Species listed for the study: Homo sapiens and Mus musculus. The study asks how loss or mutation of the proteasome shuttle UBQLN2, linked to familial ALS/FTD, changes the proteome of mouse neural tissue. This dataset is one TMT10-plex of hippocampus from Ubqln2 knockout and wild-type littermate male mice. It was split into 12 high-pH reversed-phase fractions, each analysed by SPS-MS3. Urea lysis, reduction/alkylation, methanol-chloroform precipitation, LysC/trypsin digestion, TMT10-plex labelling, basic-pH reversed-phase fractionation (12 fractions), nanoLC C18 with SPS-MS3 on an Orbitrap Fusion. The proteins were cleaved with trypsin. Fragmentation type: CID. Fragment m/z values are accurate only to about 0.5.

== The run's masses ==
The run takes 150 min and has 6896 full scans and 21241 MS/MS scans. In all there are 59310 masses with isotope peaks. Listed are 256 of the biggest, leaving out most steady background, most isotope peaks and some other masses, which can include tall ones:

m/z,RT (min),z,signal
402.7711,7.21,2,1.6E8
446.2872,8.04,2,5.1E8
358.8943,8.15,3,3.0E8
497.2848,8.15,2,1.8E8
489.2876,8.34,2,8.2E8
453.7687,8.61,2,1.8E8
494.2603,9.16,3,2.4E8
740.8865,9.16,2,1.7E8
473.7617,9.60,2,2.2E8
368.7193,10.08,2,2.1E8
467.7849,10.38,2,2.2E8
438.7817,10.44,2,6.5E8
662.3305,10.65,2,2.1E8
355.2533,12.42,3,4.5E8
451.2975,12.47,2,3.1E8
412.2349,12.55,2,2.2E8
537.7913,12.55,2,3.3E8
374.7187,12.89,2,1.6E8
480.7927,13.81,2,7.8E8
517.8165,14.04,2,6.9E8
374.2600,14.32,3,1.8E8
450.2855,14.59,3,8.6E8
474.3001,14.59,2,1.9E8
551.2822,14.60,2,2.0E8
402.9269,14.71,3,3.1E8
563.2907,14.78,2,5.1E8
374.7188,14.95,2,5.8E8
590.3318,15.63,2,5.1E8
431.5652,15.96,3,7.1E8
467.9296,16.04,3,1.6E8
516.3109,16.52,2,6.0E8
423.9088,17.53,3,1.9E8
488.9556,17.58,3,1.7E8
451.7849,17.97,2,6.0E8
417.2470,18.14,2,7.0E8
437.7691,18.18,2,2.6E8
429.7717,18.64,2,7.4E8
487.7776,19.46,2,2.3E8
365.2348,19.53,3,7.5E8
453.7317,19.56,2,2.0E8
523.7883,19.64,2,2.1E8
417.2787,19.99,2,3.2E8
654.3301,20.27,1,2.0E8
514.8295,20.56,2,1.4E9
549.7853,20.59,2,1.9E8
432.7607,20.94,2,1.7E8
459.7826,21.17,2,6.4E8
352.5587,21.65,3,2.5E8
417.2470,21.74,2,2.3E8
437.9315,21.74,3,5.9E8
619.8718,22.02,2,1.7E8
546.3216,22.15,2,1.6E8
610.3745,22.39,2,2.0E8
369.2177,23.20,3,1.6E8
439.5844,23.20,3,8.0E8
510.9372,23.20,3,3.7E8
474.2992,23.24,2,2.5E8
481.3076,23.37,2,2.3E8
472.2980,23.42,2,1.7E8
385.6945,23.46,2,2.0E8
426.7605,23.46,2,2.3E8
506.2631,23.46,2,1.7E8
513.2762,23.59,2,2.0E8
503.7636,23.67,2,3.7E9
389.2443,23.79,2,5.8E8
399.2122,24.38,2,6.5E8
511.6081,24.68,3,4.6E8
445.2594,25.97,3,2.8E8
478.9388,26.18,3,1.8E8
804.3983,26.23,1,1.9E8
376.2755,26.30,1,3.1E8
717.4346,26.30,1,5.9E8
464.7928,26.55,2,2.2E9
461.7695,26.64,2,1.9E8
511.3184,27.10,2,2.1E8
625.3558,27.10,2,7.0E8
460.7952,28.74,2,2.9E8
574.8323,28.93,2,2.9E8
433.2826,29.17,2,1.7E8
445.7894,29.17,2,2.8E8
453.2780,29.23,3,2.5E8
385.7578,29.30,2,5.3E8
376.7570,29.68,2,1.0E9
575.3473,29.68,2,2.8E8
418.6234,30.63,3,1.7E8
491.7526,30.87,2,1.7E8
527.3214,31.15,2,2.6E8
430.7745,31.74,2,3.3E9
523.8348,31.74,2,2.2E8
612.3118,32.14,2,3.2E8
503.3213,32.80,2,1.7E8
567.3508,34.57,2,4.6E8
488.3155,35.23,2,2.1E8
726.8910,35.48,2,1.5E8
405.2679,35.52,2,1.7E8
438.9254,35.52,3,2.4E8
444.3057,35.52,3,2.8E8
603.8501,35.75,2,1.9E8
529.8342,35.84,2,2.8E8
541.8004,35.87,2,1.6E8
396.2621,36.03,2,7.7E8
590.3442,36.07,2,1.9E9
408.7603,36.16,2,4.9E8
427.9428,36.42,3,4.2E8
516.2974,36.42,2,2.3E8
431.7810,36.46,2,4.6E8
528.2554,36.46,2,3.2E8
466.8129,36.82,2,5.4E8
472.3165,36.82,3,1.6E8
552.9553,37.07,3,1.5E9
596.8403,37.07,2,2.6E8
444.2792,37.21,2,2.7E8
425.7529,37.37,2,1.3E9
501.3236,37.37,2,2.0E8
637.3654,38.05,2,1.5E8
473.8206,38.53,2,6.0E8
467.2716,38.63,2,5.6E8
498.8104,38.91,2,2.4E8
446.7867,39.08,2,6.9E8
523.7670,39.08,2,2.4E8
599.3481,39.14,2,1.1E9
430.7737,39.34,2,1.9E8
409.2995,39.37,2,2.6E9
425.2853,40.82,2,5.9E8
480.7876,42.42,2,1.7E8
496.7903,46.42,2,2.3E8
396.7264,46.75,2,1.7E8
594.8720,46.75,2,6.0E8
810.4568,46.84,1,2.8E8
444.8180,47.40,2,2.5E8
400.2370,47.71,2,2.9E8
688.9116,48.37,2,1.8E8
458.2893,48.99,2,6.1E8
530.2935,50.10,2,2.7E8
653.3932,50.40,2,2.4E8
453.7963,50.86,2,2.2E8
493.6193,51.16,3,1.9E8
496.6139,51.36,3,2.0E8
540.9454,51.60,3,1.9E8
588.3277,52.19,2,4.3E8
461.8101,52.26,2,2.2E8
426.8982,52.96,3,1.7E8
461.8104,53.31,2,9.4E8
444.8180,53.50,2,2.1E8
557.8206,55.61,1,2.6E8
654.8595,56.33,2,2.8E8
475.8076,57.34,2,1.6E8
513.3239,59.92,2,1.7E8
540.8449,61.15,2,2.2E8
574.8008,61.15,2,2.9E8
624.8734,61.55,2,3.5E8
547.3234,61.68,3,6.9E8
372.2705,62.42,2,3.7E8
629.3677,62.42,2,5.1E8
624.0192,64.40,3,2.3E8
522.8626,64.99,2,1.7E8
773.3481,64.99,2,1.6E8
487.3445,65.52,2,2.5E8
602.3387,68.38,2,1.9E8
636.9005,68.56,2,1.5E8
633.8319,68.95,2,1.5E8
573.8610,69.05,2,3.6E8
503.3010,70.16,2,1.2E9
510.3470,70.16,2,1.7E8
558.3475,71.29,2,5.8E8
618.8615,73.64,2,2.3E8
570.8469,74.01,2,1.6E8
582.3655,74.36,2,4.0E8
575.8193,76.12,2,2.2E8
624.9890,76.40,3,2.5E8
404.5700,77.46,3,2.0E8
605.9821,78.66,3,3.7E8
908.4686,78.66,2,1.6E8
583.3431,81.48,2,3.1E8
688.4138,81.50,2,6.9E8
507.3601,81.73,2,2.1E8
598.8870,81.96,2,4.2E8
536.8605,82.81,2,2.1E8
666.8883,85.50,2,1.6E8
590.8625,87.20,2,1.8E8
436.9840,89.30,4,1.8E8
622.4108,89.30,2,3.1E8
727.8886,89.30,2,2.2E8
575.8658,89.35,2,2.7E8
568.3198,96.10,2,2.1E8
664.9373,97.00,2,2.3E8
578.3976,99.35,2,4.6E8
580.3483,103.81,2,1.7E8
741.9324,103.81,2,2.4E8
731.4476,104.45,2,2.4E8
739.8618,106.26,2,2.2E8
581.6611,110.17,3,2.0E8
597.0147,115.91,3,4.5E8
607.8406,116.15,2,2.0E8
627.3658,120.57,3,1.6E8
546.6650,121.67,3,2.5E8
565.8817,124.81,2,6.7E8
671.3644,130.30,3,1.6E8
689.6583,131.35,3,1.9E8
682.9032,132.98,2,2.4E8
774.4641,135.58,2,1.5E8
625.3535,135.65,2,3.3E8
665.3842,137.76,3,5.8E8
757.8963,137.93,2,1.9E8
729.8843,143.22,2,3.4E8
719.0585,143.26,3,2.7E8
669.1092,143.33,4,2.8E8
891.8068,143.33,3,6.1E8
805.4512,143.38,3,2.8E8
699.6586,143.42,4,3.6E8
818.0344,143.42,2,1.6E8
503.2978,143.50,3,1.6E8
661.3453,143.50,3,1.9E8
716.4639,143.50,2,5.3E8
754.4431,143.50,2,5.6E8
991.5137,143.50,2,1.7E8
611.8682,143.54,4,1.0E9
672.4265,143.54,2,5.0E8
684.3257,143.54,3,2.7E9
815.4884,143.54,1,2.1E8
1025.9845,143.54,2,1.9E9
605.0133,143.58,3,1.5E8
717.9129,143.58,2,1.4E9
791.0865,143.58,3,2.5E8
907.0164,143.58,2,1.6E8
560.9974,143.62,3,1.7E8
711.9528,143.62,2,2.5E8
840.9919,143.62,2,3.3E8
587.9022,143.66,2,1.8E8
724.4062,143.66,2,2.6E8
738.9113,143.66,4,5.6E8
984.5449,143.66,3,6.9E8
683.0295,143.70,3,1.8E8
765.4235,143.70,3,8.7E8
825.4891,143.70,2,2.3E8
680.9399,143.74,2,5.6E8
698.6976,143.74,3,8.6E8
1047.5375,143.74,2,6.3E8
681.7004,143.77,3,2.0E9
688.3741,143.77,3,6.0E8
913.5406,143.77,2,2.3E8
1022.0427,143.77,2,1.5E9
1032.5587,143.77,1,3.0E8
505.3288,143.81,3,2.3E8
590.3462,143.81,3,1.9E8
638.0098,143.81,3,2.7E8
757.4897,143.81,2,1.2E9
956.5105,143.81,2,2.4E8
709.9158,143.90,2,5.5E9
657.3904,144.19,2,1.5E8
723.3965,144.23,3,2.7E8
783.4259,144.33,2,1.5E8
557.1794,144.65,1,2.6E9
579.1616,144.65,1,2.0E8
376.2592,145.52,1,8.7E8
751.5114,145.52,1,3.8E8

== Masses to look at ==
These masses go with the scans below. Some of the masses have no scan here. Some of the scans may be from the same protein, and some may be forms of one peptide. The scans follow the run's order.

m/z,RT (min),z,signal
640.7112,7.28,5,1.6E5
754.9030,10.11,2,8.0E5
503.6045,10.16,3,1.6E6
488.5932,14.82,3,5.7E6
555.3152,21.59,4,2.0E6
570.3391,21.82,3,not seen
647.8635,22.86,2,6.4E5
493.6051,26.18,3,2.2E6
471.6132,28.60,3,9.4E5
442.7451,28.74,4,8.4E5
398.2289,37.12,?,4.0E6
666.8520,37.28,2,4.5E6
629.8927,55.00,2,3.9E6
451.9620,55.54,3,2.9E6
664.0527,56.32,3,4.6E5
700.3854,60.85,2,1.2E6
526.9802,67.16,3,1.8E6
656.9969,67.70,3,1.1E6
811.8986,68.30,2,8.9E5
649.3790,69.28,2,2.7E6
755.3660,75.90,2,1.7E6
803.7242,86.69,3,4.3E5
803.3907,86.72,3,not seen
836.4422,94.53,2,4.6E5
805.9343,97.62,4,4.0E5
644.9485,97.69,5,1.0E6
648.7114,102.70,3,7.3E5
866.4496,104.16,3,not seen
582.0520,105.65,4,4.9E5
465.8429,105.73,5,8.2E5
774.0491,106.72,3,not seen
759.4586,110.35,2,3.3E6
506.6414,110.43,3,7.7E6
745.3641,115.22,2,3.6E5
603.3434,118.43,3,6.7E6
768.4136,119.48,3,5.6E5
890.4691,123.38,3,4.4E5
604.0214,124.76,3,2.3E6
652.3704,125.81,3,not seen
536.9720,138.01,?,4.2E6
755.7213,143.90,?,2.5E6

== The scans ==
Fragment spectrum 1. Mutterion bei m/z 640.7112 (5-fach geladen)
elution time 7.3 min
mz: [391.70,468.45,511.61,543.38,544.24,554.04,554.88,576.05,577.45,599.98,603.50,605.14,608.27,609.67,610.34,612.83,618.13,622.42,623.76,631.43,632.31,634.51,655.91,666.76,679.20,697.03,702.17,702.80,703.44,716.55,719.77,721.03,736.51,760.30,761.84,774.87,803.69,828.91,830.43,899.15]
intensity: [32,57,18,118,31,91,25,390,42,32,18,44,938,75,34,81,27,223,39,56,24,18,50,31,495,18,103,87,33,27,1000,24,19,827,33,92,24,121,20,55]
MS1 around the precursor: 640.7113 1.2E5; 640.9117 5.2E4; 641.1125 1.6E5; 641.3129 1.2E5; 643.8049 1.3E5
Assignment: none found

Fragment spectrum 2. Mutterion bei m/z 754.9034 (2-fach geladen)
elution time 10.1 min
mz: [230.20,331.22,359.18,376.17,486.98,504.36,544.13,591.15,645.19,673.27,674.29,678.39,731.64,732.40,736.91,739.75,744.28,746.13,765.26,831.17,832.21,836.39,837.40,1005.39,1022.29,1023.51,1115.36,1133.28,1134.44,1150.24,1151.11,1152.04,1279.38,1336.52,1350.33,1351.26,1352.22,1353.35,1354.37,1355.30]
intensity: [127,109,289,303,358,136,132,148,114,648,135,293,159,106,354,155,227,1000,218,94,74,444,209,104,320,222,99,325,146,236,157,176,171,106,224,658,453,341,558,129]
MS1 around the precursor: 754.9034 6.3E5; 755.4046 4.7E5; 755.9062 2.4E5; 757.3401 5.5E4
Assignment: (+229.16)-EQGEASSSQK(+229.16)
Conf.: 0.99
Also possible: -
Fragment ions:
376.17	y(1) +K(+229.16)
504.36	y(2) +Q
591.15	y(3) +S
678.39	y(4) +S
765.26	y(5) +S
836.39	y(6) +A
1022.29	y(8) +GE
359.18	b(1) +(+229.16)-E
486.98	b(2) +Q
544.13	b(3) +G
673.27	b(4) +E
744.28	b(5) +A
831.17	b(6) +S
1005.39	b(8) +SS
1133.28	b(9) +Q
1115.36	b(9)-H2O
331.22	a(1)
645.19	a(4)
746.13	precursor-H2O++
674.29	b(4) isotope
837.40	y(6) isotope
1134.44	b(9) isotope

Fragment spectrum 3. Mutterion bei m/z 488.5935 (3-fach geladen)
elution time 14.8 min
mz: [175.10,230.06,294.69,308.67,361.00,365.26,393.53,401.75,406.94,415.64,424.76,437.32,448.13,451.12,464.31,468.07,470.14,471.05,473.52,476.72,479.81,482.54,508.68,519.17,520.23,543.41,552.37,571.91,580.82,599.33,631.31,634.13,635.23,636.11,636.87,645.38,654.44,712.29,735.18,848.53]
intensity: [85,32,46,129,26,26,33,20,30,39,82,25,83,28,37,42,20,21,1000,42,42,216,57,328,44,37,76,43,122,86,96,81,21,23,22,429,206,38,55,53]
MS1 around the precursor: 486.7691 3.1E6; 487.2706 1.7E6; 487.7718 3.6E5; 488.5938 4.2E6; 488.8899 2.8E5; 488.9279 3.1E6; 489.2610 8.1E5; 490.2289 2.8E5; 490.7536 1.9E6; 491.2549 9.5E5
Assignment: (+229.16)-RTELTDASGER
Conf.: 0.99
Also possible: -
Fragment ions:
175.10	y(1) +R
361.00	y(3) +GE
448.13	y(4) +S
519.17	y(5) +A
634.13	y(6) +D
735.18	y(7) +T
848.53	y(8) +L
424.76	y(8)++
365.26	b(4)++
473.52	b(6)++ +TD
508.68	b(7)++ +A
552.37	b(8)++ +S
580.82	b(9)++ +G
645.38	b(10)++ +E
470.14	b(2)-NH3
599.33	b(3)-NH3
712.29	b(4)-NH3
308.67	b(3)++ or y(6)-H2O++
482.54	precursor-H2O+++
520.23	y(5) isotope
635.23	y(6) isotope

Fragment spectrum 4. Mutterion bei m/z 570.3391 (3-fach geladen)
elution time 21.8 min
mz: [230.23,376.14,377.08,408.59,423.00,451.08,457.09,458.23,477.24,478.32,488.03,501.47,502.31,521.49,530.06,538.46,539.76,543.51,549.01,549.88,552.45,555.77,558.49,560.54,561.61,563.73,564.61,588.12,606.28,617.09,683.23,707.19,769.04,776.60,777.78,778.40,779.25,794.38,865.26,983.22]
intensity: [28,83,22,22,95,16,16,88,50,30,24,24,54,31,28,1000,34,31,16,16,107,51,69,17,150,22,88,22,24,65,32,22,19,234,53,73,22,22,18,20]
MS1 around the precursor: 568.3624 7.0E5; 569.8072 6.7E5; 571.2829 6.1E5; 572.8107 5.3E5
Assignment: (+229.16)-K(+229.16)AGEASTETK(+229.16)
Conf.: 0.99
Also possible: -
Fragment ions:
376.14	y(1) +K(+229.16)
477.24	y(2) +T
606.28	y(3) +E
707.19	y(4) +T
794.38	y(5) +S
561.61	y(9)++
423.00	b(4)++
458.23	b(5)++ +A
552.45	b(7)++ +ST
564.61	precursor-H2O+++
377.08	y(1) isotope

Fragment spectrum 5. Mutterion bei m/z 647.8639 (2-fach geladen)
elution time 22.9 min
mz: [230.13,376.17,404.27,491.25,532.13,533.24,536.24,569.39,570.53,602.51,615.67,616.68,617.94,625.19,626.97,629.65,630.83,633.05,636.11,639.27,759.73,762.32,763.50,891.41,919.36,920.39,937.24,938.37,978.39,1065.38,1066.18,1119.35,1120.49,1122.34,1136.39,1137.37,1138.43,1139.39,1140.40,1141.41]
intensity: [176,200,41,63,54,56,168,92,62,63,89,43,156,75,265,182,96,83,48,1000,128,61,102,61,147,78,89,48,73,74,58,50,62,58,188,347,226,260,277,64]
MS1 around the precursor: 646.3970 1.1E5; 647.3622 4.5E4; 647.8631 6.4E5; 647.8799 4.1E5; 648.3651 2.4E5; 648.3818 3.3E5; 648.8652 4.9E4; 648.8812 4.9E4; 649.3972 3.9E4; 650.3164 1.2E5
Assignment: (+229.16)-SSQNIC(+57.02)K(+229.16)
Conf.: 0.95
Also possible: -
Fragment ions:
536.24	y(2) +C(+57.02)K(+229.16)
763.50	y(4) +NI
978.39	y(6) +SQ
404.27	b(2) +(+229.16)-SS
532.13	b(3) +Q
919.36	b(6) +NIC(+57.02)
376.17	y(1) or a(2)
639.27	precursor-H2O++
920.39	b(6) isotope

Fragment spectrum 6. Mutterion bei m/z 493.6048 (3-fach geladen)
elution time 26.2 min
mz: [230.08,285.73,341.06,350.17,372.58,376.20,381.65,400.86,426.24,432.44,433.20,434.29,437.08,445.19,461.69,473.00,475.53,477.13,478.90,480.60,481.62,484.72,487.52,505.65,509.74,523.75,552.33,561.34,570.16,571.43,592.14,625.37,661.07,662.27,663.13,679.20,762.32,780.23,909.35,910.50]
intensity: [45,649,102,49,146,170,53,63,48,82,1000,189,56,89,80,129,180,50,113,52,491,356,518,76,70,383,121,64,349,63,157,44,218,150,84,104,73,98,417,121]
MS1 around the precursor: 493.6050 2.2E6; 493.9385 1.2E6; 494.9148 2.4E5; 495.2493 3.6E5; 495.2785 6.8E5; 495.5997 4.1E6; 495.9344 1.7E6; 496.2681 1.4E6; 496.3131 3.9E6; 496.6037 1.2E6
Assignment: (+229.16)-GSAFSTEHGK(+229.16)
Conf.: 0.99
Also possible: -
Fragment ions:
376.20	y(1) +K(+229.16)
433.20	y(2) +G
570.16	y(3) +H
285.73	y(3)++
350.17	y(4)++ +E
400.86	y(5)++ +T
445.19	b(3) +(+229.16)-GSA
592.14	b(4) +F
679.20	b(5) +S
780.23	b(6) +T
909.35	b(7) +E
523.75	b(8)++ +H
552.33	b(9)++ +G
762.32	b(6)-H2O
381.65	b(6)-H2O++
487.52	precursor-H2O+++
434.29	y(2) isotope
910.50	b(7) isotope

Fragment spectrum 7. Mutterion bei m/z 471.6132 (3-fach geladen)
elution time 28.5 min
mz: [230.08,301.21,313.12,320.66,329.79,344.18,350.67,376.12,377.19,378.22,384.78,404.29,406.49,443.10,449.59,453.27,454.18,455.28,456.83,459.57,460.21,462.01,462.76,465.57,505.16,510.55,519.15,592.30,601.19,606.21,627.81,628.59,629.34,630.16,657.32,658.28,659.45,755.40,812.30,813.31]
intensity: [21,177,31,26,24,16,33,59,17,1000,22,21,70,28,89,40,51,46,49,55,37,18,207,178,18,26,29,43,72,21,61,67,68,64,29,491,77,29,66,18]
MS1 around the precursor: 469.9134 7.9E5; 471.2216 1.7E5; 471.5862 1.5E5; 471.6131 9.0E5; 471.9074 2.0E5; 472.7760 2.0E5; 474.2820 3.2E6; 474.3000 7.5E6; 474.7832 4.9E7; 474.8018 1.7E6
Assignment: (+229.16)-VNSQPGPQK(+229.16)
Conf.: 0.95
Also possible: -
Fragment ions:
376.12	y(1) +K(+229.16)
601.19	y(3) +PQ
443.10	b(2) +(+229.16)-VN
812.30	b(6)
519.15	b(8)++ +PQ
301.21	y(3)++ or a(1)
378.22	y(5)++ or b(5)++
658.28	y(4) or b(4)
465.57	precursor-H2O+++
377.19	y(1) isotope
813.31	b(6) isotope

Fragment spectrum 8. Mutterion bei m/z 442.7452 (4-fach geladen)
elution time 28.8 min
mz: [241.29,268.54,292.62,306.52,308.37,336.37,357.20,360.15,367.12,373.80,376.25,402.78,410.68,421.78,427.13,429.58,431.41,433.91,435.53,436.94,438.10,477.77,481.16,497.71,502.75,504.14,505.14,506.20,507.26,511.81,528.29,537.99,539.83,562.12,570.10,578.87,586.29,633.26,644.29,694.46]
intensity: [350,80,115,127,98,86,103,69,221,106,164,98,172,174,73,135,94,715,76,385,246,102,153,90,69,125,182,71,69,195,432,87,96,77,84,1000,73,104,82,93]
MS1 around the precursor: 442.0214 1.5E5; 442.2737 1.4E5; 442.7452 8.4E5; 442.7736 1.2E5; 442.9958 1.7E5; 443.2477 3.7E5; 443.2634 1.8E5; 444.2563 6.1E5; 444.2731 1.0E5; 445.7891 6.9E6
Assignment: (+229.16)-HNMTTAHLQEK(+229.16)
Conf.: 0.99
Also possible: -
Fragment ions:
376.25	y(1) +K(+229.16)
505.14	y(2) +E
633.26	y(3) +Q
477.77	y(6)++ +AHL
528.29	y(7)++ +T
578.87	y(8)++ +T
644.29	y(9)++ +M
367.12	b(1) +(+229.16)-H
481.16	b(2) +N
241.29	b(2)++
306.52	b(3)++ +M
357.20	b(4)++ +T
511.81	b(7)++ +TAH
502.75	b(7)-H2O++
506.20	y(2) isotope

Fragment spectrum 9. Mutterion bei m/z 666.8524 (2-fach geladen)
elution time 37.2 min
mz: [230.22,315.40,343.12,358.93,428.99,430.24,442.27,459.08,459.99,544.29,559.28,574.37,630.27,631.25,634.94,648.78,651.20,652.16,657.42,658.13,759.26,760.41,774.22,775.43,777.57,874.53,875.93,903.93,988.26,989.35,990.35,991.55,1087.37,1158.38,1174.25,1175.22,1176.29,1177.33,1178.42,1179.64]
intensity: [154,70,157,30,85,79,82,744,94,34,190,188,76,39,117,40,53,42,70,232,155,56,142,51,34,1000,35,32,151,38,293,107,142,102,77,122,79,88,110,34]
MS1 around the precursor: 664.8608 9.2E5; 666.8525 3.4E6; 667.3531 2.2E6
Assignment: (+229.16)-LSEAEDNVAR
Conf.: 0.99
Also possible: -
Fragment ions:
459.08	y(4)
574.37	y(5) +D
774.22	y(7) +AE
990.35	y(9) +SE
343.12	b(1) +(+229.16)-L
430.24	b(2) +S
559.28	b(3) +E
630.27	b(4) +A
759.26	b(5) +E
874.53	b(6) +D
988.26	b(7) +N
1087.37	b(8) +V
1158.38	b(9) +A
459.99	y(4) isotope
631.25	b(4) isotope
760.41	b(5) isotope
989.35	b(7) isotope

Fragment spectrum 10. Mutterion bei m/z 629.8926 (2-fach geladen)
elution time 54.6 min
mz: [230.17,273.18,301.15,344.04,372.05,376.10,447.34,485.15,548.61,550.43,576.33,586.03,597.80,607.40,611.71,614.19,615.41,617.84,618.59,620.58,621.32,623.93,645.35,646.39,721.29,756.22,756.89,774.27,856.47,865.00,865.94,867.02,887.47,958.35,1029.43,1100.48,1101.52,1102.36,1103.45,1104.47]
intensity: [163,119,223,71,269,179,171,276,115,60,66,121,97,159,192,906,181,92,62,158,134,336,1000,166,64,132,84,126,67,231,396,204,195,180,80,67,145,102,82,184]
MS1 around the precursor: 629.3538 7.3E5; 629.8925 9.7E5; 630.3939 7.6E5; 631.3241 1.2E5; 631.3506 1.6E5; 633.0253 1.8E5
Assignment: (+229.16)-AALEPTAK(+229.16)
Conf.: 0.99
Also possible: -
Fragment ions:
376.10	y(1) +K(+229.16)
645.35	y(4) +PTA
774.27	y(5) +E
887.47	y(6) +L
958.35	y(7) +A
301.15	b(1) +(+229.16)-A
372.05	b(2) +A
485.15	b(3) +L
614.19	b(4) +E
273.18	a(1)
344.04	a(2)
620.58	precursor-H2O++
646.39	y(4) isotope

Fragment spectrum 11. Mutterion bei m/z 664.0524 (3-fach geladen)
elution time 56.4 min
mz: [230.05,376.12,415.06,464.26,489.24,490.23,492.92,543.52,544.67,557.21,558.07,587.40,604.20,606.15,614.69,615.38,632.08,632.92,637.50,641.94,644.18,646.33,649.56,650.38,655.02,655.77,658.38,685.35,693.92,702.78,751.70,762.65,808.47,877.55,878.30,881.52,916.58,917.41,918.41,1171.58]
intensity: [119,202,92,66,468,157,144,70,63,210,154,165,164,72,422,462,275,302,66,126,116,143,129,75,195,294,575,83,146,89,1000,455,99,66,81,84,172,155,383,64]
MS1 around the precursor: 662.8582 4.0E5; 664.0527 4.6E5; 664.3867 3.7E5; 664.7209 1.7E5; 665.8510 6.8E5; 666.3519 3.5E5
Assignment: (+229.16)-K(+229.16)PTAQEDSADLK(+229.16)
Conf.: 0.99
Also possible: -
Fragment ions:
376.12	y(1) +K(+229.16)
489.24	y(2) +L
604.20	y(3) +D
762.65	y(5) +SA
877.55	y(6) +D
702.78	y(11)++
587.40	b(1) +(+229.16)-K(+229.16)
492.92	b(5)++
557.21	b(6)++ +E
614.69	b(7)++ +D
693.92	b(9)++ +SA
751.70	b(10)++ +D
649.56	b(8)-H2O++
685.35	b(9)-NH3++ or b(9)-H2O++
490.23	y(2) isotope

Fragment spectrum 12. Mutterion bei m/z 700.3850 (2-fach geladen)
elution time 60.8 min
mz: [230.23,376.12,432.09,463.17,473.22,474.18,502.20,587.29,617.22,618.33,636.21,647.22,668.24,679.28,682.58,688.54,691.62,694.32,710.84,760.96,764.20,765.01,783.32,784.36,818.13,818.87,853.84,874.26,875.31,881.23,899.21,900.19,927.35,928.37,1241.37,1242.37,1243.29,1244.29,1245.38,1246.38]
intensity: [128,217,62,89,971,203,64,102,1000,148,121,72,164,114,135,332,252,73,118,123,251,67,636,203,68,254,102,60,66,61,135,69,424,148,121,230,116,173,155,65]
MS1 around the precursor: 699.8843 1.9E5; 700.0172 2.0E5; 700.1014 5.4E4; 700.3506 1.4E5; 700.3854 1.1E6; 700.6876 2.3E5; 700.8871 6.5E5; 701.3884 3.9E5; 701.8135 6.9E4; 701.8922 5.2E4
Assignment: (+229.16)-GSQDFYPK(+229.16)
Conf.: 0.99
Also possible: -
Fragment ions:
376.12	y(1) +K(+229.16)
473.22	y(2) +P
636.21	y(3) +Y
783.32	y(4) +F
502.20	b(3) +(+229.16)-GSQ
617.22	b(4) +D
764.20	b(5) +F
927.35	b(6) +Y
881.23	y(5)-NH3
618.33	b(4) isotope
765.01	b(5) isotope
784.36	y(4) isotope
928.37	b(6) isotope

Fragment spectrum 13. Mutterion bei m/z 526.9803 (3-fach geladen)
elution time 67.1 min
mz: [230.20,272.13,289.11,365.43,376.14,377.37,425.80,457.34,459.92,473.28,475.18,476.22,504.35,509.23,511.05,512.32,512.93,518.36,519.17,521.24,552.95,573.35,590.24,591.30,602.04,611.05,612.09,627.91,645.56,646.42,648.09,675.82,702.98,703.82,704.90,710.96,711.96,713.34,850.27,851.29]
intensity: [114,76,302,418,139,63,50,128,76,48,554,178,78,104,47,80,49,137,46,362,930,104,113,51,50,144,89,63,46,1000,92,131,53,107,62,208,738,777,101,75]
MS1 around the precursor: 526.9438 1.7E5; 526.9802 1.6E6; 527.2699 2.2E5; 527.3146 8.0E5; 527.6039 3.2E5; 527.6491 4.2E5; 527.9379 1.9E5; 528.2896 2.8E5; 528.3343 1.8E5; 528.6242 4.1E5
Assignment: (+229.16)-ETLRPYDVK(+229.16)
Conf.: 0.99
Also possible: -
Fragment ions:
376.14	y(1) +K(+229.16)
475.18	y(2) +V
590.24	y(3) +D
850.27	y(5) +PY
425.80	y(5)++
611.05	y(8)++ +TLR
365.43	b(4)++
552.95	b(7)++ +PYD
521.24	precursor-H2O+++
476.22	y(2) isotope
591.30	y(3) isotope

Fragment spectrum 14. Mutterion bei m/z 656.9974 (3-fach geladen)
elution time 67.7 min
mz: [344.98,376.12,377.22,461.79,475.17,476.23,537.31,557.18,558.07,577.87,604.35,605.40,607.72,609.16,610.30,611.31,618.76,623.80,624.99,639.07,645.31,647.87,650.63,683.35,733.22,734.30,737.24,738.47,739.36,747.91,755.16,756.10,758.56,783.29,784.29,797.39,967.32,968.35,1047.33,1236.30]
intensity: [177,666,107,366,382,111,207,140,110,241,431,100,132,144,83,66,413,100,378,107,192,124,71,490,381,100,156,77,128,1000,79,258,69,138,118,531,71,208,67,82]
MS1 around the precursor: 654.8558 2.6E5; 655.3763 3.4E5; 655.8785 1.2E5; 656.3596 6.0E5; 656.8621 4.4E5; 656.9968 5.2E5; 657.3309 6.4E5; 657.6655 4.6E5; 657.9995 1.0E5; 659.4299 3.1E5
Assignment: (+229.16)-HELQANC(+47.98)YEEVK(+229.16)
Conf.: 0.90
Also possible: -
Fragment ions:
376.12	y(1) +K(+229.16)
475.17	y(2) +V
604.35	y(3) +E
733.22	y(4) +E
1047.33	y(6) +C(+47.98)Y
609.16	b(3) +(+229.16)-HEL
461.79	b(6)++ +QAN
537.31	b(7)++ +C(+47.98)
1236.30	b(8) +Y
618.76	b(8)++
683.35	b(9)++ +E
747.91	b(10)++ +E
797.39	b(11)++ +V
607.72	y(8)-H2O++
737.24	b(4) or y(10)++
377.22	y(1) isotope
476.23	y(2) isotope
605.40	y(3) isotope
734.30	y(4) isotope

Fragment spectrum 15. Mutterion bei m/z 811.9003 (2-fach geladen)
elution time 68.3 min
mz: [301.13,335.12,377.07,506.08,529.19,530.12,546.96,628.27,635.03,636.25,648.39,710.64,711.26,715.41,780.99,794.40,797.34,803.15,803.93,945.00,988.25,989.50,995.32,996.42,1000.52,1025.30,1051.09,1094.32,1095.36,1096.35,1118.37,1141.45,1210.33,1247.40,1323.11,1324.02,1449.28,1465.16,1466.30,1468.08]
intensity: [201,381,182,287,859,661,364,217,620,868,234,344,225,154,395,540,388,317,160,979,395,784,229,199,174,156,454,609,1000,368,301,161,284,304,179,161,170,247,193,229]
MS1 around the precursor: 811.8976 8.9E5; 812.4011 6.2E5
Assignment: (+229.16)-ALDVSASDEEMAR
Conf.: 0.99
Also possible: -
Fragment ions:
377.07	y(3) +MAR
506.08	y(4) +E
635.03	y(5) +E
995.32	y(9)
1094.32	y(10) +V
301.13	b(1) +(+229.16)-A
529.19	b(3) +LD
628.27	b(4) +V
715.41	b(5) +S
988.25	b(8) +ASD
803.15	precursor-H2O++

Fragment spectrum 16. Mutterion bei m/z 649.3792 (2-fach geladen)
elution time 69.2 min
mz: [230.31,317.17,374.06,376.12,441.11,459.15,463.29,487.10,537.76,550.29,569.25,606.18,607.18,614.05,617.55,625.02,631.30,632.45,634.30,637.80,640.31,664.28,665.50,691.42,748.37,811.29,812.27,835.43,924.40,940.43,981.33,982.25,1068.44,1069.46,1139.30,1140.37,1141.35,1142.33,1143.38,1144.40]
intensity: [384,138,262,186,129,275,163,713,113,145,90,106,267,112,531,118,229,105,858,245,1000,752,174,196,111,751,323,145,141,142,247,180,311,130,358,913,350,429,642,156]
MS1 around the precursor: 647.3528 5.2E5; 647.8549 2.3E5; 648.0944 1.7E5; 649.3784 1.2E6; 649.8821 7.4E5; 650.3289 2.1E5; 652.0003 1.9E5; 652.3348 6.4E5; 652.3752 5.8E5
Assignment: (+229.16)-SGLFGGSSK(+229.16)
Conf.: 0.99
Also possible: -
Fragment ions:
376.12	y(1) +K(+229.16)
463.29	y(2) +S
550.29	y(3) +S
607.18	y(4) +G
664.28	y(5) +G
811.29	y(6) +F
924.40	y(7) +L
981.33	y(8) +G
317.17	b(1) +(+229.16)-S
374.06	b(2) +G
487.10	b(3) +L
634.30	b(4) +F
691.42	b(5) +G
748.37	b(6) +G
835.43	b(7) +S
459.15	a(3)
640.31	precursor-H2O++
812.27	y(6) isotope
982.25	y(8) isotope

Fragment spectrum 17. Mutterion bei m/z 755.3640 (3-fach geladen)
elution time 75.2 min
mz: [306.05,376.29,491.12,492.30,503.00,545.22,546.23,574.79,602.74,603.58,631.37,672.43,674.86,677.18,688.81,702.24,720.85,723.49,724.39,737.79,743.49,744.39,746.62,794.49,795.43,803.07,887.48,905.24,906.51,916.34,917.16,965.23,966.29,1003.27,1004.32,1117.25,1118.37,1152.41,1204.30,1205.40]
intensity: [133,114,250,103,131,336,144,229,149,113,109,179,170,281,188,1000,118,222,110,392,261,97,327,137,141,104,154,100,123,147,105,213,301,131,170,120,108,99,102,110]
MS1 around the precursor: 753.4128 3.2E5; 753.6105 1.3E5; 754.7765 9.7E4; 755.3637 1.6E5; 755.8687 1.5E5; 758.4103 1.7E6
Assignment: (+229.16)-LEGGGC(+57.02)LSGGPEDEGEDK(+229.16)
Conf.: 0.90
Also possible: -
Fragment ions:
376.29	y(1) +K(+229.16)
491.12	y(2) +D
677.18	y(4) +GE
1204.30	y(9)
602.74	y(9)++
631.37	y(10)++ +G
674.86	y(11)++ +S
916.34	b(7)
1003.27	b(8) +S
1117.25	b(10) +GG
672.43	b(12)++ +PE
794.49	b(14)++ +DE
887.48	b(16)++ +GE
720.85	b(13)-H2O++
492.30	y(2) isotope
917.16	b(7) isotope
1118.37	b(10) isotope

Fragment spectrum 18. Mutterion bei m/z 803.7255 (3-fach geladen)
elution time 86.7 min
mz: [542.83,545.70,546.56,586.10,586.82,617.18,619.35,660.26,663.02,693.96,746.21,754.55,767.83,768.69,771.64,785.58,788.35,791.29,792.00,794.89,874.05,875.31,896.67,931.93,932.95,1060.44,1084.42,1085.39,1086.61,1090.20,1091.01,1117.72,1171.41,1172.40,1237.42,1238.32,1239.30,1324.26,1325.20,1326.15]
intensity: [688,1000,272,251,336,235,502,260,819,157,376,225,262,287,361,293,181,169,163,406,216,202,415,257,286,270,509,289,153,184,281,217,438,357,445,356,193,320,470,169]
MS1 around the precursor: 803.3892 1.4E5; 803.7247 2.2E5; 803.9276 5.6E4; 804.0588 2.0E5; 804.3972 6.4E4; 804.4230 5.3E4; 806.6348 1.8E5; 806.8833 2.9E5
Assignment: (+229.16)-ASVGDSSQEFSPIQEAQQDR at M+1
Conf.: 0.99
Also possible: -
Fragment ions:
617.18	y(5)
1084.42	y(9)
542.83	y(9)++
1171.41	y(10) +S
586.10	y(10)++
660.26	y(11)++ +F
788.35	y(13)++ +QE
875.31	y(15)++ +SS
932.95	y(16)++ +D
1237.42	b(10)
619.35	b(10)++
663.02	b(11)++ +S
767.83	b(13)++ +PI
896.67	b(15)++ +QE
931.93	b(16)++ +A
1060.44	b(18)++ +QQ
1117.72	b(19)++ +D
746.21	y(6) or b(6)
1085.39	y(9) isotope
1172.40	y(10) isotope
1238.32	b(10) isotope

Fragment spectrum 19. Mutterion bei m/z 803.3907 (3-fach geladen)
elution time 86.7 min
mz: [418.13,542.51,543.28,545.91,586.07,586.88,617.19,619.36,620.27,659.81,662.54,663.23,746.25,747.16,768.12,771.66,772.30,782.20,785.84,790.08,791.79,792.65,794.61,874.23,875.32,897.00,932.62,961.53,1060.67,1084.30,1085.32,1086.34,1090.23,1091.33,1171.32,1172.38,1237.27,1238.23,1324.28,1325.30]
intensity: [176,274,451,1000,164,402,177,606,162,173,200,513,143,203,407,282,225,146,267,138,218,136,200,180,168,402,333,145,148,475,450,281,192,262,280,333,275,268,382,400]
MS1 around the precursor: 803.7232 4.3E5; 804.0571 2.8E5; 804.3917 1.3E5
Assignment: (+229.16)-ASVGDSSQEFSPIQEAQQDR
Conf.: 0.99
Also possible: -
Fragment ions:
418.13	y(3) +QDR
545.91	y(4) +Q
617.19	y(5) +A
874.23	y(7) +QE
1084.30	y(9) +PI
542.51	y(9)++
1171.32	y(10) +S
586.07	y(10)++
659.81	y(11)++ +F
932.62	y(16)++
961.53	y(17)++ +G
1090.23	b(9)
1237.27	b(10) +F
619.36	b(10)++
1324.28	b(11) +S
663.23	b(11)++
768.12	b(13)++ +PI
746.25	b(6) or y(6)
1238.23	b(10) isotope

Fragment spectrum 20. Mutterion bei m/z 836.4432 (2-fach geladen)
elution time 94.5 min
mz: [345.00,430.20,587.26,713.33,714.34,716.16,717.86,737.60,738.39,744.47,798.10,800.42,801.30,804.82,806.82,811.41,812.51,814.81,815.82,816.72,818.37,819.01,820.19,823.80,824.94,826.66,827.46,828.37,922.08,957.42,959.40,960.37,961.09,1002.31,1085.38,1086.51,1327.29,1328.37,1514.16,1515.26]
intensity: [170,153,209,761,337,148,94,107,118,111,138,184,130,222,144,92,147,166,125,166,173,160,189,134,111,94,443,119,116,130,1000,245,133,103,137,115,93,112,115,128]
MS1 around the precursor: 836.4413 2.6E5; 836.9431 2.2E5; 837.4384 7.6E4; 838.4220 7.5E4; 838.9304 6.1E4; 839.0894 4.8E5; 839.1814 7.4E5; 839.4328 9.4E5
Assignment: (+229.16)-DLEEQDLGLTGPR
Conf.: 0.99
Also possible: -
Fragment ions:
713.33	y(7)
828.37	y(8) +D
1085.38	y(10) +EQ
345.00	b(1) +(+229.16)-D
587.26	b(3) +LE
716.16	b(4) +E
959.40	b(6) +QD
811.41	y(8)-NH3
430.20	y(4) or a(2)
827.46	precursor-H2O++
714.34	y(7) isotope
960.37	b(6) isotope
1086.51	y(10) isotope

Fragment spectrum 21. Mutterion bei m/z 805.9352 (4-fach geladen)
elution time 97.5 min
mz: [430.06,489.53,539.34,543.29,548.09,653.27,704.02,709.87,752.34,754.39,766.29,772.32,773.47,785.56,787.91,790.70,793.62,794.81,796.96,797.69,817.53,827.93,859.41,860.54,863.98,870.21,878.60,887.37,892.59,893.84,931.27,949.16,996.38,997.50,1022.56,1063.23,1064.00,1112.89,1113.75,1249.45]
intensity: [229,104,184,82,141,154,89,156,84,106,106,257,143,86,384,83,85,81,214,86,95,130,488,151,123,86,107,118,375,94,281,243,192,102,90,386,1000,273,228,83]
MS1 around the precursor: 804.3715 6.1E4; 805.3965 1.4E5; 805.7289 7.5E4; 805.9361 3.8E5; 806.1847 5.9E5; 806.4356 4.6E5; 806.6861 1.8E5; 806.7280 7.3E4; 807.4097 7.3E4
Assignment: (+229.16)-HK(+229.16)PGAVQETTFELGGDVHSGTALPASR
Conf.: 0.99
Also possible: -
Fragment ions:
430.06	y(4)
543.29	y(5) +L
772.32	y(8) +GTA
859.41	y(9) +S
996.38	y(10) +H
878.60	b(4)
653.27	b(8)++
704.02	b(9)++ +T
827.93	b(11)++ +TF
892.59	b(12)++ +E
949.16	b(13)++ +L
1064.00	b(16)++ +GGD
1112.89	b(17)++ +V
787.91	b(18)+++ +H
754.39	b(10)++ or y(8)-H2O
1249.45	y(25)++ or y(13)-H2O
773.47	y(8) isotope
860.54	y(9) isotope
997.50	y(10) isotope

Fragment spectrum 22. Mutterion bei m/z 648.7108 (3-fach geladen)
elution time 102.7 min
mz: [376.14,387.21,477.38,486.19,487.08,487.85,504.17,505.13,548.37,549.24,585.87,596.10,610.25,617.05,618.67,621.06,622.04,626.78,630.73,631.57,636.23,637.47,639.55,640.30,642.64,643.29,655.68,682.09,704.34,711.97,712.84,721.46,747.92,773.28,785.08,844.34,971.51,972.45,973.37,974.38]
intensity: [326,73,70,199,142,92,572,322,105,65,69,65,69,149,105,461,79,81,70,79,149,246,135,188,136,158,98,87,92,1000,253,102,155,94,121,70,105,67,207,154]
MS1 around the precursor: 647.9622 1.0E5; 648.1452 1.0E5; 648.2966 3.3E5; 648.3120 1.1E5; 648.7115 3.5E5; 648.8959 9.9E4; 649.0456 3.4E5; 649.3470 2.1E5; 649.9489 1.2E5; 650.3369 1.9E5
Assignment: (+229.16)-NGSTAIAEPVASLQK(+229.16)
Conf.: 0.99
Also possible: -
Fragment ions:
376.14	y(1) +K(+229.16)
504.17	y(2) +Q
704.34	y(4) +SL
971.51	y(7) +PVA
773.28	b(6)
387.21	b(6)++
844.34	b(7) +A
973.37	b(8) +E
621.06	b(11)++ +PVA
785.08	b(14)++ +SLQ
477.38	y(7)-H2O++
711.97	b(13)-H2O++
486.19	y(7)++ or y(2)-H2O
972.45	y(7) isotope
974.38	b(8) isotope

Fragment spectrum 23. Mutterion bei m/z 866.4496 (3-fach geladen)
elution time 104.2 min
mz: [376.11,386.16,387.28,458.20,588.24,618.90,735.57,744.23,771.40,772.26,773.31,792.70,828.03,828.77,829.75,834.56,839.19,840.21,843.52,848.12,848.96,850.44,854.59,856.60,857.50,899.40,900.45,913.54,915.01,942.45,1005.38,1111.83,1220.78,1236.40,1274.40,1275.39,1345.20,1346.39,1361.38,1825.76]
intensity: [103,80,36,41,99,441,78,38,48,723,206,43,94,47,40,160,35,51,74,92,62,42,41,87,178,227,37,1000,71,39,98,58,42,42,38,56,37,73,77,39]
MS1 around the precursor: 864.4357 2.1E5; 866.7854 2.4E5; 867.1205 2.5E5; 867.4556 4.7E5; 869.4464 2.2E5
Assignment: (+229.16)-RQSSTFGGADGGFSAGIPSPDK(+229.16)
Conf.: 0.90
Also possible: -
Fragment ions:
376.11	y(1) +K(+229.16)
588.24	y(3) +PD
772.26	y(5) +PS
942.45	y(7) +GI
386.16	b(1) +(+229.16)-R
1236.40	b(10)
618.90	b(10)++
792.70	b(14)++
828.03	b(15)++ +A
856.60	b(16)++ +G
1825.76	b(17) +I
913.54	b(17)++
1005.38	b(19)++ +PS
771.40	b(5)-H2O
848.12	b(16)-H2O++ or b(16)-NH3++
773.31	y(5) isotope

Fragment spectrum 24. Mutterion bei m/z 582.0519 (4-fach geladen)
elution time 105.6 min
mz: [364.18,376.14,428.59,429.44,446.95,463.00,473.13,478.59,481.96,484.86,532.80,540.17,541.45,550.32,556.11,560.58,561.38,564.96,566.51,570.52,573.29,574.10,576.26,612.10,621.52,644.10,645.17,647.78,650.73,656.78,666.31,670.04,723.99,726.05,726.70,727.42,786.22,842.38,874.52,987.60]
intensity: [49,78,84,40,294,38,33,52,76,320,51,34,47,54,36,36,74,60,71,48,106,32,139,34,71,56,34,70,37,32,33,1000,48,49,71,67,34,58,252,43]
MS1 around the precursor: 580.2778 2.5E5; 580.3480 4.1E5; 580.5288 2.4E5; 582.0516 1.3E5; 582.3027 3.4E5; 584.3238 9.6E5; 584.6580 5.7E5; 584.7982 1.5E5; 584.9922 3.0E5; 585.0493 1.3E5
Assignment: (+229.16)-DDIATELPC(+57.02)HHFFHK(+229.16)
Conf.: 0.99
Also possible: -
Fragment ions:
376.14	y(1) +K(+229.16)
670.04	y(8)++
446.95	y(8)+++
484.86	y(9)+++ +L
573.29	b(3) +(+229.16)-DDI
874.52	b(6) +ATE
987.60	b(7) +L
574.10	b(3) isotope

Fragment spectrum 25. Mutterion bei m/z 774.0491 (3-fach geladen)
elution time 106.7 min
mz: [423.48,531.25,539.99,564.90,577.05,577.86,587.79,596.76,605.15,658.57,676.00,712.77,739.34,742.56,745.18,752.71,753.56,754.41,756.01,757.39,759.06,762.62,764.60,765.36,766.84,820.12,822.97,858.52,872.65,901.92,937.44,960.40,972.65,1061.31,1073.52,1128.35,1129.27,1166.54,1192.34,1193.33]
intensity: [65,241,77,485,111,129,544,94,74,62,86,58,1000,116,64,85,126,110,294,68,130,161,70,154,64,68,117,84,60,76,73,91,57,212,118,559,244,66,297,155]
Assignment: (+229.16)-AC(+57.02)SDSLESIPAGQVASDDLR
Conf.: 0.60
Also possible: -
Fragment ions:
605.15	y(5)
676.00	y(6) +A
960.40	y(9) +GQV
1128.35	y(11) +PA
564.90	y(11)++
1192.34	b(9)
596.76	b(9)++
822.97	b(14)++
858.52	b(15)++ +A
901.92	b(16)++ +S
1073.52	b(19)++ +DDL
1061.31	b(8)-H2O
1129.27	y(11) isotope
1193.33	b(9) isotope

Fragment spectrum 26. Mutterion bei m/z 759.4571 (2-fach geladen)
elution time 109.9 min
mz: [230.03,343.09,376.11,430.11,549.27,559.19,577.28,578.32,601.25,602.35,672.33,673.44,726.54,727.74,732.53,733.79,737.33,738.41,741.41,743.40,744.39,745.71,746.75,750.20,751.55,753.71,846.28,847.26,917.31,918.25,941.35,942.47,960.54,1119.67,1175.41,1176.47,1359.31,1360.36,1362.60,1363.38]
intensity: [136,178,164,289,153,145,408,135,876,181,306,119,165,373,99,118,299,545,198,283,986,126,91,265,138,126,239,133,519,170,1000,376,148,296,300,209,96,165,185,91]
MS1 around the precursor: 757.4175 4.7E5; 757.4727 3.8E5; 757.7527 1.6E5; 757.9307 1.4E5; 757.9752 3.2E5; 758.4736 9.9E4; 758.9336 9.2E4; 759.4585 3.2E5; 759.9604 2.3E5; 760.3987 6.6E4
Assignment: (+229.16)-ISFPTAAPQK(+229.16)
Conf.: 0.99
Also possible: -
Fragment ions:
376.11	y(1) +K(+229.16)
601.25	y(3) +PQ
672.33	y(4) +A
743.40	y(5) +A
941.35	y(7) +PT
1175.41	y(9) +SF
343.09	b(1) +(+229.16)-I
430.11	b(2) +S
577.28	b(3) +F
846.28	b(6) +PTA
917.31	b(7) +A
559.19	b(3)-H2O
549.27	a(3)
750.20	precursor-H2O++
578.32	b(3) isotope
602.35	y(3) isotope
673.44	y(4) isotope
847.26	b(6) isotope
918.25	b(7) isotope
942.47	y(7) isotope
1176.47	y(9) isotope

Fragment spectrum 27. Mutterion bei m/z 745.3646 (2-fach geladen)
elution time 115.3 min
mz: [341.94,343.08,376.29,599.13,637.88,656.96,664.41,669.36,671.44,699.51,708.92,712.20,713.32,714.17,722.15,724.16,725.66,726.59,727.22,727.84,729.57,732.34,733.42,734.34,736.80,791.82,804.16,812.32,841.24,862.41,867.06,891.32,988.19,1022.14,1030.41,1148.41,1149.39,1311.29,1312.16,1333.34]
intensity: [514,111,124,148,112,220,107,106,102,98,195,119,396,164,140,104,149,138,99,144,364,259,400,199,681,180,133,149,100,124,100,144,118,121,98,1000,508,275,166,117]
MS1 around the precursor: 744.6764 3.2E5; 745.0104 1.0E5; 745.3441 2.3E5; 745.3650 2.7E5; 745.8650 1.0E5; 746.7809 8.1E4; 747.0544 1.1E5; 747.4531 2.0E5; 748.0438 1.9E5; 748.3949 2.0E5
Assignment: (+229.16)-QLGESFSGIYC(+57.02)
Conf.: 0.35
Also possible: -
Fragment ions:
341.94	y(2) +YC(+57.02)
599.13	y(5) +SGI
891.32	b(6)
1148.41	b(9) +SGI
727.22	b(5)-NH3
1149.39	b(9) isotope

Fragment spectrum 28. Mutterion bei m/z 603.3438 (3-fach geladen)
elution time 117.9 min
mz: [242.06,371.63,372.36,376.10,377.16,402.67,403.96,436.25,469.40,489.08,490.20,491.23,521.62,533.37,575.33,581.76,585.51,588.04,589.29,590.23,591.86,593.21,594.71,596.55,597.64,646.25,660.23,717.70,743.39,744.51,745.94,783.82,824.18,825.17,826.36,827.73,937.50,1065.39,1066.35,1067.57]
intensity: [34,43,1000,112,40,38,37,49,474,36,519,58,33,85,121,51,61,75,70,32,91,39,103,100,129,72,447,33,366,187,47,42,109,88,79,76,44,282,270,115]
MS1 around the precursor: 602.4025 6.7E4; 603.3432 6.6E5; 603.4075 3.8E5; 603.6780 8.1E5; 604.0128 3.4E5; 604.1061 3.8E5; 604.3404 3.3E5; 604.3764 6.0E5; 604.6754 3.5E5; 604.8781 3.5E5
Assignment: (+229.16)-QFTSMLQPGVNK(+229.16)
Conf.: 0.99
Also possible: -
Fragment ions:
376.10	y(1) +K(+229.16)
490.20	y(2) +N
589.29	y(3) +V
646.25	y(4) +G
743.39	y(5) +P
372.36	y(5)++
436.25	y(6)++ +Q
824.18	b(5)
937.50	b(6) +L
469.40	b(6)++
1065.39	b(7) +Q
533.37	b(7)++
581.76	b(8)++ +P
660.23	b(10)++ +GV
377.16	y(1) isotope
491.23	y(2) isotope
590.23	y(3) isotope
744.51	y(5) isotope

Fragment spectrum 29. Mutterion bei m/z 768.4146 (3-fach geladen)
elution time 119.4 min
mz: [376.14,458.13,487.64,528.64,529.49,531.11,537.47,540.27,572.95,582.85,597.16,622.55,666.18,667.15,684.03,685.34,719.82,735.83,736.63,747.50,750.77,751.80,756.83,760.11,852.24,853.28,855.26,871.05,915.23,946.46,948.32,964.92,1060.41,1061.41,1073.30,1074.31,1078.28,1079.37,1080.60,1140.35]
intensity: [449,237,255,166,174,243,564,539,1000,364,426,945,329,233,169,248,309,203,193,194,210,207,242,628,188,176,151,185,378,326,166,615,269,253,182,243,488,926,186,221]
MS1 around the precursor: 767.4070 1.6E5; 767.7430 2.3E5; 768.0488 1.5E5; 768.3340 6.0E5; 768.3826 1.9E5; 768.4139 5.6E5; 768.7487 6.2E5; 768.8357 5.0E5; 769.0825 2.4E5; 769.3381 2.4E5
Assignment: (+229.16)-DEFPGQAVANVIDENVK(+229.16)
Conf.: 0.90
Also possible: -
Fragment ions:
376.14	y(1) +K(+229.16)
946.46	y(6)
537.47	b(8)++
572.95	b(9)++ +A
735.83	b(12)++ +NVI
915.23	b(15)++ +DEN
964.92	b(16)++ +V

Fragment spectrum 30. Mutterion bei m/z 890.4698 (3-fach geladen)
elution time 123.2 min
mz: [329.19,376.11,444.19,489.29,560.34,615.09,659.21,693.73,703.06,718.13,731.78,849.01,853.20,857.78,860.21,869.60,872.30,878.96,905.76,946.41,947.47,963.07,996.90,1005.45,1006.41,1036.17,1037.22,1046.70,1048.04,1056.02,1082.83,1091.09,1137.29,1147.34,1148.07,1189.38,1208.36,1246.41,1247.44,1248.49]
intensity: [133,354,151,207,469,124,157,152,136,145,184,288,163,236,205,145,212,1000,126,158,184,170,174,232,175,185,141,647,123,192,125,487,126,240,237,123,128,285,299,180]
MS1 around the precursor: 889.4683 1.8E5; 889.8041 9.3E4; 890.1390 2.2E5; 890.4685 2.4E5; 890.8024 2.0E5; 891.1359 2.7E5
Assignment: (+229.16)-PQGTMEYTAGSQDTLNSVALK(+229.16)
Conf.: 0.99
Also possible: -
Fragment ions:
376.11	y(1) +K(+229.16)
489.29	y(2) +L
560.34	y(3) +A
860.21	y(6) +NSV
1189.38	y(9) +DTL
703.06	y(11)++ +SQ
1036.17	b(7)
1137.29	b(8) +T
1208.36	b(9) +A
849.01	b(14)++
905.76	b(15)++ +L
1091.09	b(19)++
1147.34	b(20)++ +L
1247.44	b(10)-H2O
996.90	b(17)-H2O++
1046.70	b(18)-H2O++
659.21	y(4) or y(10)++
731.78	y(12)++ or b(12)-H2O++
1037.22	b(7) isotope
1248.49	b(10)-H2O isotope

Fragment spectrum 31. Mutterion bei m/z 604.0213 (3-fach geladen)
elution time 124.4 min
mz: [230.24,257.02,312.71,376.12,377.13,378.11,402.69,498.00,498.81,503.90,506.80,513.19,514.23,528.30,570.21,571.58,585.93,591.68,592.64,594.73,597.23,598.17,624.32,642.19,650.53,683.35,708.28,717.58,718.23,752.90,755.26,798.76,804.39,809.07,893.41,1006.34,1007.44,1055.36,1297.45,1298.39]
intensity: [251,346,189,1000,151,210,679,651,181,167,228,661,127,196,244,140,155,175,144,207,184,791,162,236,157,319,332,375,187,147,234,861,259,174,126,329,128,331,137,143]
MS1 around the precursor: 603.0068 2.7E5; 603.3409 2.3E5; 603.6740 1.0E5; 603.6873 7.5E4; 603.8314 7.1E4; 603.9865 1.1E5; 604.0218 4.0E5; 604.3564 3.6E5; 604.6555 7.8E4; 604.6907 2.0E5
Assignment: (+229.16)-LQVLDQELEHK(+229.16)
Conf.: 0.99
Also possible: -
Fragment ions:
376.12	y(1) +K(+229.16)
513.19	y(2) +H
257.02	y(2)++
642.19	y(3) +E
755.26	y(4) +L
378.11	y(4)++
506.80	y(6)++ +QE
570.21	b(3) +(+229.16)-LQV
683.35	b(4) +L
1055.36	b(7) +DQE
528.30	b(7)++
1297.45	b(9) +LE
717.58	b(10)++ +H
624.32	y(3)-H2O
598.17	precursor-H2O+++
377.13	y(1) isotope
514.23	y(2) isotope

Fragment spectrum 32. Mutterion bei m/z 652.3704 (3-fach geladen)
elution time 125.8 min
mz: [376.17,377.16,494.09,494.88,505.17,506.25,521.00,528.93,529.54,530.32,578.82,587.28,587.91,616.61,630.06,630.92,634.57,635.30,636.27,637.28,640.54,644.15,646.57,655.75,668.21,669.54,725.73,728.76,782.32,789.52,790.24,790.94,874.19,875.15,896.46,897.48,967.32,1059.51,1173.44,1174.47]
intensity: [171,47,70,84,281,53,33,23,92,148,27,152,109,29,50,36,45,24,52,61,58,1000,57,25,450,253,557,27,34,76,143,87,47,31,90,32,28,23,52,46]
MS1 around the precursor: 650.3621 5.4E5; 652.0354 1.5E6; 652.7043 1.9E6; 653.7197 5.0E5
Assignment: (+229.16)-TASGVTQLADIYEK(+229.16) at M+1
Conf.: 0.80
Also possible: -
Fragment ions:
376.17	y(1) +K(+229.16)
505.17	y(2) +E
668.21	y(3) +Y
896.46	y(5) +DI
967.32	y(6) +A
655.75	y(9)++ +TQL
494.09	b(8)++
529.54	b(9)++ +A
1173.44	b(10) +D
587.28	b(10)++
644.15	b(11)++ +I
725.73	b(12)++ +Y
790.24	b(13)++ +E
377.16	y(1) isotope
506.25	y(2) isotope
897.48	y(5) isotope
1174.47	b(10) isotope

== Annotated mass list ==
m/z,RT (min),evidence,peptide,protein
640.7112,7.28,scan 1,unlabelled,-
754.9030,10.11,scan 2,(+229.16)-EQGEASSSQK(+229.16),Kcnq5
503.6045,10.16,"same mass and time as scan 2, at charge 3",(+229.16)-EQGEASSSQK(+229.16),Kcnq5
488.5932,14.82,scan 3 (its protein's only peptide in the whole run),(+229.16)-RTELTDASGER,Dip2a (rests on one peptide)
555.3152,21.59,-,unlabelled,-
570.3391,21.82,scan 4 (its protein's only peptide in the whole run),(+229.16)-K(+229.16)AGEASTETK(+229.16),Wbp4 (rests on one peptide)
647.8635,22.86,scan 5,(+229.16)-SSQNIC(+57.02)K(+229.16),Kcnq5
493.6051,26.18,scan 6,(+229.16)-GSAFSTEHGK(+229.16),Uvrag
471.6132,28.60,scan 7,(+229.16)-VNSQPGPQK(+229.16),Ubash3b
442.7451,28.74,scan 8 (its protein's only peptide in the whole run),(+229.16)-HNMTTAHLQEK(+229.16),Zgpat (rests on one peptide)
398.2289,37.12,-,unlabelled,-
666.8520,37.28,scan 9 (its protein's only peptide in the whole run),(+229.16)-LSEAEDNVAR,Frmpd4 (rests on one peptide)
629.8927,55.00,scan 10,(+229.16)-AALEPTAK(+229.16),Ncoa7
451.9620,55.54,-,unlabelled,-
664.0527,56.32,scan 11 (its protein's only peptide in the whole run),(+229.16)-K(+229.16)PTAQEDSADLK(+229.16),Mtcl2 (rests on one peptide)
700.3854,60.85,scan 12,(+229.16)-GSQDFYPK(+229.16),Kcnq5
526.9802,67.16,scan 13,(+229.16)-ETLRPYDVK(+229.16),Kcnq5 (or a close relative)
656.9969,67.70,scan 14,(+229.16)-HELQANC(+47.98)YEEVK(+229.16),Cfl1
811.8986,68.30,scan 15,(+229.16)-ALDVSASDEEMAR,Apeh
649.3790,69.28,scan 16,(+229.16)-SGLFGGSSK(+229.16),Napa
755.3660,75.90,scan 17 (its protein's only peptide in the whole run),(+229.16)-LEGGGC(+57.02)LSGGPEDEGEDK(+229.16),Erf (rests on one peptide)
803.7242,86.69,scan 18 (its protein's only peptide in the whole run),(+229.16)-ASVGDSSQEFSPIQEAQQDR at M+1,Rusc2 (rests on one peptide)
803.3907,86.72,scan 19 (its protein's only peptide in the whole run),(+229.16)-ASVGDSSQEFSPIQEAQQDR,Rusc2 (rests on one peptide)
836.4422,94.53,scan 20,(+229.16)-DLEEQDLGLTGPR,Unkl
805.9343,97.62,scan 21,(+229.16)-HK(+229.16)PGAVQETTFELGGDVHSGTALPASR,Afdn
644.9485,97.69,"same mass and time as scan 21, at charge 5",(+229.16)-HK(+229.16)PGAVQETTFELGGDVHSGTALPASR,Afdn
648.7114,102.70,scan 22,(+229.16)-NGSTAIAEPVASLQK(+229.16),Tp53bp1
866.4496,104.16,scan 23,(+229.16)-RQSSTFGGADGGFSAGIPSPDK(+229.16),Uvrag
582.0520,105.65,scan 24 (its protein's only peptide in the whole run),(+229.16)-DDIATELPC(+57.02)HHFFHK(+229.16),Pja2 (rests on one peptide)
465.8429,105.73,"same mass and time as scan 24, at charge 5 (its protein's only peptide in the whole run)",(+229.16)-DDIATELPC(+57.02)HHFFHK(+229.16),Pja2 (rests on one peptide)
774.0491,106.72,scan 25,(+229.16)-AC(+57.02)SDSLESIPAGQVASDDLR (uncertain),"Nisch, if the peptide is right"
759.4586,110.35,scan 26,(+229.16)-ISFPTAAPQK(+229.16),Unc13a
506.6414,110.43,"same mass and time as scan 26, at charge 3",(+229.16)-ISFPTAAPQK(+229.16),Unc13a
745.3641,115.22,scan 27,(+229.16)-QLGESFSGIYC(+57.02) (only a guess),"Apeh, if the peptide is right"
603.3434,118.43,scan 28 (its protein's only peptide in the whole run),(+229.16)-QFTSMLQPGVNK(+229.16),Hcn1 (rests on one peptide)
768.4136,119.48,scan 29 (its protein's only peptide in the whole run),(+229.16)-DEFPGQAVANVIDENVK(+229.16),IL1RL2 (rests on one peptide)
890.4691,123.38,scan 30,(+229.16)-PQGTMEYTAGSQDTLNSVALK(+229.16),Ncoa7
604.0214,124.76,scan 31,(+229.16)-LQVLDQELEHK(+229.16),Tp53bp1
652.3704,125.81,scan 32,(+229.16)-TASGVTQLADIYEK(+229.16) at M+1 (uncertain),"Cacna2d1, if the peptide is right"
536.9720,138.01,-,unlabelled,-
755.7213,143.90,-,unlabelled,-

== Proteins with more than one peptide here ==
- Scans 2, 5, 12 and 13: 4 peptides of Potassium voltage-gated channel subfamily KQT member 5 (Kcnq5, Q9JK45). These scans cover residues 410-419, 540-548, 857-864 and 911-917 of its 933 residues. 1 of the peptides could also come from a close relative.
- Scans 6 and 23: 2 peptides of UV radiation resistance-associated protein (Uvrag, Q8K245). These scans cover residues 275-284 and 479-500 of its 698 residues.
- Scans 10 and 30: 2 peptides of Nuclear receptor coactivator 7 (Ncoa7, Q6DFV7). These scans cover residues 113-133 and 399-406 of its 943 residues.
- Scans 22 and 31: 2 peptides of TP53-binding protein 1 (Tp53bp1, P70399). These scans cover residues 723-733 and 1007-1021 of its 1969 residues.